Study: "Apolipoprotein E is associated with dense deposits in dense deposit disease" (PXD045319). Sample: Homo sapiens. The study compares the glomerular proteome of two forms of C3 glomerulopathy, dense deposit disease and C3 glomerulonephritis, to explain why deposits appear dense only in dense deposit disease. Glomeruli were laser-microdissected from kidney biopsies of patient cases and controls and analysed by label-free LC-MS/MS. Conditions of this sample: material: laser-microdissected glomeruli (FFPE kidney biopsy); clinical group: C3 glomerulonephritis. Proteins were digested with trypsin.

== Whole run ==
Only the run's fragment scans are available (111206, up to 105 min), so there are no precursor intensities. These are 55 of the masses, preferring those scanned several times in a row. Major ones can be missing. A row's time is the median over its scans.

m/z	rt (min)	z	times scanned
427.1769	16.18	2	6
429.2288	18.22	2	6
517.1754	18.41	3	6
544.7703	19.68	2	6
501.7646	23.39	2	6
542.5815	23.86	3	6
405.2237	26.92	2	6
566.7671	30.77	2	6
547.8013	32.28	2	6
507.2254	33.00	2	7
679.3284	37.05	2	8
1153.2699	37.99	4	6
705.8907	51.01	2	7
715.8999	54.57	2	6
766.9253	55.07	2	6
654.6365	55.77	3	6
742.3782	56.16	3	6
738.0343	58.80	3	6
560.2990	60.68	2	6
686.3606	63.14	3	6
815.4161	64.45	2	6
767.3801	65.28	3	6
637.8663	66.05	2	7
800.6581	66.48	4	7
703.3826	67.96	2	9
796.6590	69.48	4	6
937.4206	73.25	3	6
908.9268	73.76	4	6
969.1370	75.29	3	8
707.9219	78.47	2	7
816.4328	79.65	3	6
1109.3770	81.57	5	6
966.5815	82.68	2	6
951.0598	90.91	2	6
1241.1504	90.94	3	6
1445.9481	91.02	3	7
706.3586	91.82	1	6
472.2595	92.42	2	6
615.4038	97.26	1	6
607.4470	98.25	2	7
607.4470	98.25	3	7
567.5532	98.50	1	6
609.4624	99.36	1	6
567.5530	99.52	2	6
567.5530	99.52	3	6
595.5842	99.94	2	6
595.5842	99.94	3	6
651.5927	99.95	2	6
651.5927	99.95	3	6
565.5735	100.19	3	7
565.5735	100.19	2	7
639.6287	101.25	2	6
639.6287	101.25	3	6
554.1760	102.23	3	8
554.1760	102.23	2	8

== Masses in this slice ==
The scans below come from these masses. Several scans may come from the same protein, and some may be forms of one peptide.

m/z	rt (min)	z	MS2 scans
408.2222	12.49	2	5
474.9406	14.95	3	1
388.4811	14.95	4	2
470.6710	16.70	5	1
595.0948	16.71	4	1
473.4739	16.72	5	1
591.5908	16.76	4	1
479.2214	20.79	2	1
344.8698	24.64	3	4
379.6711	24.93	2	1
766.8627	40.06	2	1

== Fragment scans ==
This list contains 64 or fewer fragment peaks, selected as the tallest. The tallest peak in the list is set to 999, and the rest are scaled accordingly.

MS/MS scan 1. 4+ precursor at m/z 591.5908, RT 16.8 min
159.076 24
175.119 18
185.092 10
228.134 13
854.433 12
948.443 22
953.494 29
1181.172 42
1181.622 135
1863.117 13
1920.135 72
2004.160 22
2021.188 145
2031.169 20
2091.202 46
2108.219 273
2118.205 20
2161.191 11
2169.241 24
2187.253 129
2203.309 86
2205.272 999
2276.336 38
Call: unassigned

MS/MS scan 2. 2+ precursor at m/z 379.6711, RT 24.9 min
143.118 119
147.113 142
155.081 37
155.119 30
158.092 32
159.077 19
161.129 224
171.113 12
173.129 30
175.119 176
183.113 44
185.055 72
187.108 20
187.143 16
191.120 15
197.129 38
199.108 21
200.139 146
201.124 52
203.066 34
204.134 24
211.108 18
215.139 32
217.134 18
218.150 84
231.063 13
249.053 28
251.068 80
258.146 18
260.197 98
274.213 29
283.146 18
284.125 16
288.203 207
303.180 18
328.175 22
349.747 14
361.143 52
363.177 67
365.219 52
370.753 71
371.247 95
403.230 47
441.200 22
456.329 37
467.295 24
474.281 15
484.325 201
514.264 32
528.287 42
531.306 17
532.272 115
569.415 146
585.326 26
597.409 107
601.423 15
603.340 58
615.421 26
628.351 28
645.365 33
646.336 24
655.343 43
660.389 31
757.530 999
Call: not identified

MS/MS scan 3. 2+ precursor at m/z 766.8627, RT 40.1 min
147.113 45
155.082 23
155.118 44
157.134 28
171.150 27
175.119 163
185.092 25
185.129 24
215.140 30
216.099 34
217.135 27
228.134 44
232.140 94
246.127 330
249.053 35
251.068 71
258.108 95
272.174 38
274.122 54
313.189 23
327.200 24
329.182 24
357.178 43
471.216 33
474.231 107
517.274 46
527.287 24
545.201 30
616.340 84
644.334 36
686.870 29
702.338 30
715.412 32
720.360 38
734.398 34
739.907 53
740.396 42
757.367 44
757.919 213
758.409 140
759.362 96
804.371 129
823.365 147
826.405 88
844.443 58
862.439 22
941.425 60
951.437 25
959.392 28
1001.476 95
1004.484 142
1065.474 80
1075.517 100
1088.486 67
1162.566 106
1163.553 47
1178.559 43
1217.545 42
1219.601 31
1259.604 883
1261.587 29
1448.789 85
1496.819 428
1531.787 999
Call: C[Carbamidomethyl]LPSAC[Carbamidomethyl]EVVTGSPR
Estimated probability: 99%
Other candidates: -
Protein: von Willebrand factor (VWF, P04275)
What each peak is:
- 175.119: y1+
- 246.127: a2+
- 272.174: y2+
- 274.122: b2+
- 517.274: y5+
- 545.201: internal-PSAC[Carbamidomethyl]E
- 616.340: y6+
- 715.412: y7+
- 844.443: y8+
- 1004.484: y9+
- 1075.517: y10+
- 1162.566: y11+
- 1259.604: y12+

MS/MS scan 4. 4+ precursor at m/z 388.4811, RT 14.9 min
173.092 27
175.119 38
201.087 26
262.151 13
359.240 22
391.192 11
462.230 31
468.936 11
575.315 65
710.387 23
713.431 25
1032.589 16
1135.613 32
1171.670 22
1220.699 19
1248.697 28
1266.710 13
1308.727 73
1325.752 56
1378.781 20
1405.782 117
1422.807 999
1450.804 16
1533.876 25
Call: KPHRYRPGTVALR
Estimated probability: 99%
Other candidates: -
Protein: Histone H3.3 (H3-3A, P84243) (or a close relative)
What each peak is:
- 175.119: y1+
- 359.240: y3+
- 710.387: internal-PHRYR
- 713.431: y7+
- 1032.589: y9+
- 1171.670: y10-NH3+
- 1308.727: y11-NH3+
- 1325.752: y11+
- 1405.782: y12-NH3+
- 1422.807: y12+

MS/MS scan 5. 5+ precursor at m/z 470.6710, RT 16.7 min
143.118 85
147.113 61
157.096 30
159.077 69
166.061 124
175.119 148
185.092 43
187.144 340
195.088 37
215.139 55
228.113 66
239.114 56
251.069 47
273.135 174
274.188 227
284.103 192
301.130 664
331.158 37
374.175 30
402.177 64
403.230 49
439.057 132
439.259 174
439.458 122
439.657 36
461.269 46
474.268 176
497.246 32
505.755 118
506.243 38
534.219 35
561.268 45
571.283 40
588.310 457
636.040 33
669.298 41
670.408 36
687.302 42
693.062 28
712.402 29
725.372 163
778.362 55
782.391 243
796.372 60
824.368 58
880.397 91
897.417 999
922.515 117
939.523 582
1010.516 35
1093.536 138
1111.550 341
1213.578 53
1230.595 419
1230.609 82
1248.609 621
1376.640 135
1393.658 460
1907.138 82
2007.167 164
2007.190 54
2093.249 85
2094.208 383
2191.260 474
Call: SAPSTGGVK[Methyl]KPHRYRPGTVALR
Estimated probability: 10%
Other candidates: SAPSTGGVKK[Methyl]PHRYRPGTVALR (10%)
These differ only in where the modification sits.
Protein: Histone H3.3 (H3-3A, P84243), if the peptide is right
What each peak is (first sequence):
- 159.077: b2+
- 175.119: y1+
- 439.057: y20^5
- 439.259: y20^5 13C
- 439.458: y20^5 13C2
- 439.657: y20^5 13C3
- 2007.167: y18+
- 2094.208: y19+
- 2191.260: y20+

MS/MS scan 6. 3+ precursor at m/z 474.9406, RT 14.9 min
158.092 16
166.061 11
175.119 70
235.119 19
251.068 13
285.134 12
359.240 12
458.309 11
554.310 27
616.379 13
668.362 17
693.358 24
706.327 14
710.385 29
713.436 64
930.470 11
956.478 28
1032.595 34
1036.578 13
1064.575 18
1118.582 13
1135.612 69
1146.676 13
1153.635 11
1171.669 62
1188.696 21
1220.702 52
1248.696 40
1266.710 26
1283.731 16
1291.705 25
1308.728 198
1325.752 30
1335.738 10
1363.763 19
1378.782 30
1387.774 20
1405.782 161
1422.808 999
Compared with scan 4, the neutral mass is about 128.10 Da lighter. Recurring here: that scan's y1+, y3+, y7+, y9+ and y11+.
Call: PHRYRPGTVALR
Estimated probability: 99%
Other candidates: -
Protein: Histone H3.3 (H3-3A, P84243) (or a close relative)
What each peak is:
- 158.092: y1-NH3+
- 175.119: y1+
- 235.119: b2+
- 359.240: y3+
- 458.309: y4+
- 616.379: y6+
- 693.358: b5-NH3+
- 710.385: b5+
- 713.436: y7+
- 1032.595: y9+
- 1036.578: a9+
- 1064.575: b9+
- 1118.582: b10-NH3+
- 1135.612: b10+
- 1171.669: y10-NH3+
- 1188.696: y10+
- 1220.702: a11+
- 1248.696: b11+
- 1308.728: y11-NH3+
- 1325.752: y11+
- 1422.808: precursor+

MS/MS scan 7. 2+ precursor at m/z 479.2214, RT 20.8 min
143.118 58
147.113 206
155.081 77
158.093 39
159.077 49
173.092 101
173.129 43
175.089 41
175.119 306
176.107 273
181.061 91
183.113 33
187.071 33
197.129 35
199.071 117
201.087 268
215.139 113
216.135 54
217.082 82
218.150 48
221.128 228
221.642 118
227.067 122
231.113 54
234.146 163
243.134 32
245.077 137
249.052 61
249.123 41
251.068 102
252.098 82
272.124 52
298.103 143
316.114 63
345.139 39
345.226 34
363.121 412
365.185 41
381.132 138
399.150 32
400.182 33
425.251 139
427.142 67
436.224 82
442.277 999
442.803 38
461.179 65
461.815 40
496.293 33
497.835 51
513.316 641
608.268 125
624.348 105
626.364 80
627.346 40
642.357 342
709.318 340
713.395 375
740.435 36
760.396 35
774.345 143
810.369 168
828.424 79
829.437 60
Call: FTTGDAMSK
Estimated probability: 99%
Other candidates: -
Protein: Coactosin-like protein (COTL1, Q14019)
What each peak is:
- 147.113: y1+
- 216.135: y2-H2O+
- 221.128: a2+
- 231.113: b2-H2O+
- 234.146: y2+
- 249.123: b2+
- 365.185: y3+
- 436.224: y4+
- 608.268: y6+
- 709.318: y7+
- 810.369: y8+
Likely co-fragmented peptide: EDAEAPGIR, 2+, precursor 479.24. Ions: y1+ 175.119, b2+ 245.077, b3+ 316.114, y3+ 345.226, y4+ 442.277, y5+ 513.316, y6+ 642.357, y7+ 713.395, y8+ 828.424

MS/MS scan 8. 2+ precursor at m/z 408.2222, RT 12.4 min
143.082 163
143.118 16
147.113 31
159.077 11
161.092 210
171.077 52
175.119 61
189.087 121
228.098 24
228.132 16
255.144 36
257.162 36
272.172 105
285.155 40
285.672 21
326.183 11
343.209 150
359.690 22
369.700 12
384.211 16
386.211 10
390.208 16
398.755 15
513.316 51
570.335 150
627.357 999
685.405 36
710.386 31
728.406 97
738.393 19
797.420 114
Call: STGGK[Acetyl]APR
Estimated probability: 90%
Other candidates: -
Protein: Histone H3.3 (H3-3A, P84243) (or a close relative)
What each peak is:
- 143.118: imm(K(ac))
- 159.077: internal-TG
- 161.092: a2+
- 171.077: b2-H2O+
- 175.119: y1+
- 189.087: b2+
- 228.098: b3-H2O+
- 228.132: internal-GK[Acetyl]
- 255.144: y2-NH3+
- 257.162: y4++
- 272.172: y2+
- 285.155: internal-GGK[Acetyl]
- 285.672: y5++
- 326.183: y3-NH3+
- 343.209: y3+
- 513.316: y4+
- 570.335: y5+
- 627.357: y6+
- 728.406: y7+

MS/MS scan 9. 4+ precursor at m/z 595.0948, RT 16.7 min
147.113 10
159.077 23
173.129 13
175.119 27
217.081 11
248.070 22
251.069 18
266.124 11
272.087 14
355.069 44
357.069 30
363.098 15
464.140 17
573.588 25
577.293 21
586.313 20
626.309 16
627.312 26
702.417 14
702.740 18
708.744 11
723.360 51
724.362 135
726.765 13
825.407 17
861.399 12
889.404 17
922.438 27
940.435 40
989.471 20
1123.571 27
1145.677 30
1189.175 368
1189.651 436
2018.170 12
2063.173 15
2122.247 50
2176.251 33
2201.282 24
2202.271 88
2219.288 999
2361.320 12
Call: SAPSTGGVK[Trimethyl]KPHRYRPGTVALR
Estimated probability: 15%
Other candidates: SAPSTGGVKK[Trimethyl]PHRYRPGTVALR (15%)
These differ only in where the modification sits.
Protein: Histone H3.3 (H3-3A, P84243), if the peptide is right
What each peak is (first sequence):
- 159.077: b2+
- 175.119: y1+
- 1145.677: y21++
- 1189.651: b12+
- 2018.170: y18-NH3+
- 2122.247: y19+
- 2201.282: y20-H2O+
- 2202.271: y20-NH3+
- 2219.288: y20+

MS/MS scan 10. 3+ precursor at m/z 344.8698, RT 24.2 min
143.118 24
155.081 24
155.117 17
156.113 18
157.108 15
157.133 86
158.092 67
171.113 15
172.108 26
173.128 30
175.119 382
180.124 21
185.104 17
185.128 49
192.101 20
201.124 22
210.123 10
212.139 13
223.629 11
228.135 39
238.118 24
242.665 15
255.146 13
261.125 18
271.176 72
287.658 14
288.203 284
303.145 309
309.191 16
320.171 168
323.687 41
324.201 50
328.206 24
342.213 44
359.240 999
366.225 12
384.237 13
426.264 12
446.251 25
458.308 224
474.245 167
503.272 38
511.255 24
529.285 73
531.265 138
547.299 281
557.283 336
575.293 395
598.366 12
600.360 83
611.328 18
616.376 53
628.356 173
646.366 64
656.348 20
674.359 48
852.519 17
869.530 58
Relative to scan 6, this peptide measures about 390.21 Da lighter. Shared peaks include that scan's y1+, y3+, y4+ and y6+. Moved by the same mass: scan 6's b5+ to 320.171 (b2+ here), b9+ to 674.359 (b6+ here).
Call: YRPGTVALR
Estimated probability: 99%
Other candidates: -
Protein: Histone H3.3 (H3-3A, P84243) (or a close relative)
What each peak is:
- 143.118: internal-VA-CO
- 155.081: internal-PG
- 157.108: y1-H2O+
- 157.133: internal-AL-CO
- 158.092: y1-NH3+
- 171.113: internal-VA
- 173.128: internal-TV-CO
- 175.119: y1+
- 180.124: y3++
- 185.128: internal-AL
- 201.124: internal-TV
- 271.176: y2-NH3+
- 288.203: y2+
- 303.145: b2-NH3+
- 320.171: b2+
- 342.213: y3-NH3+
- 359.240: y3+
- 426.264: y8-H2O++
- 446.251: a4+
- 458.308: y4+
- 474.245: b4+
- 547.299: a5+
- 557.283: b5-H2O+
- 575.293: b5+
- 598.366: y6-H2O+
- 616.376: y6+
- 646.366: a6+
- 656.348: b6-H2O+
- 674.359: b6+
- 869.530: y8+

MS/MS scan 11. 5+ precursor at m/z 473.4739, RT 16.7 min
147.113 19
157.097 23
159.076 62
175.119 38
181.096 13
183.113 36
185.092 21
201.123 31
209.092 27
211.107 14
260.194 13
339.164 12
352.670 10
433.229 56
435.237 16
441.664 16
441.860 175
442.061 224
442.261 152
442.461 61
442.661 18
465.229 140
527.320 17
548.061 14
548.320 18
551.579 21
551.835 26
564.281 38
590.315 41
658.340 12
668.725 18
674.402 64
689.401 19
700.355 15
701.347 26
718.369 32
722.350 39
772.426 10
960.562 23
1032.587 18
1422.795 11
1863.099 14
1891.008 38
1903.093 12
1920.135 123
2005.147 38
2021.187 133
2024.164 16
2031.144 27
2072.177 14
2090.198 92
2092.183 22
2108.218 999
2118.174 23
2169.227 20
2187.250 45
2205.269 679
Call: SAPSTGGVK[Methyl]K[Methyl]PHRYRPGTVALR
Estimated probability: 35%
Other candidates: -
Protein: Histone H3.3 (H3-3A, P84243), if the peptide is right
What each peak is:
- 157.097: internal-GV
- 159.076: b2+
- 175.119: y1+
- 183.113: internal-TV-H2O
- 185.092: internal-PS
- 201.123: internal-TV
- 441.860: y20^5
- 442.061: y20^5 13C
- 442.261: y20^5 13C2
- 442.461: y20^5 13C3
- 674.402: y18+++
- 960.562: y17++
- 1032.587: y9+
- 1422.795: y12+
- 1863.099: y16+
- 1903.093: y17-NH3+
- 1920.135: y17+
- 2021.187: y18+
- 2090.198: y19-H2O+
- 2108.218: y19+
- 2187.250: y20-H2O+
- 2205.269: y20+

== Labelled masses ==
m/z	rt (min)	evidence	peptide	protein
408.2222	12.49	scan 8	STGGK[Acetyl]APR	H3-3A (or a close relative)
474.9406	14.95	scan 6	PHRYRPGTVALR	H3-3A (or a close relative)
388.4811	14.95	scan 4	KPHRYRPGTVALR	H3-3A (or a close relative)
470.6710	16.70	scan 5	SAPSTGGVK[Methyl]KPHRYRPGTVALR (only a guess)	H3-3A, if the peptide is right
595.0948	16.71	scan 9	SAPSTGGVK[Trimethyl]KPHRYRPGTVALR (only a guess)	H3-3A, if the peptide is right
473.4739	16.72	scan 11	SAPSTGGVK[Methyl]K[Methyl]PHRYRPGTVALR (only a guess)	H3-3A, if the peptide is right
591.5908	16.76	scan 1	unknown	-
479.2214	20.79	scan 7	FTTGDAMSK	COTL1
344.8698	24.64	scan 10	YRPGTVALR	H3-3A (or a close relative)
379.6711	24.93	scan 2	unknown	-
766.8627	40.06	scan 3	C[Carbamidomethyl]LPSAC[Carbamidomethyl]EVVTGSPR	VWF

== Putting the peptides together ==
- Scans 4, 6, 8 and 10: 4 peptides of Histone H3.3 (H3-3A, P84243). These scans cover residues 11-18 and 38-50 of its 136 residues. Each could also come from a close relative. Scans 5, 9 and 11 may belong here too.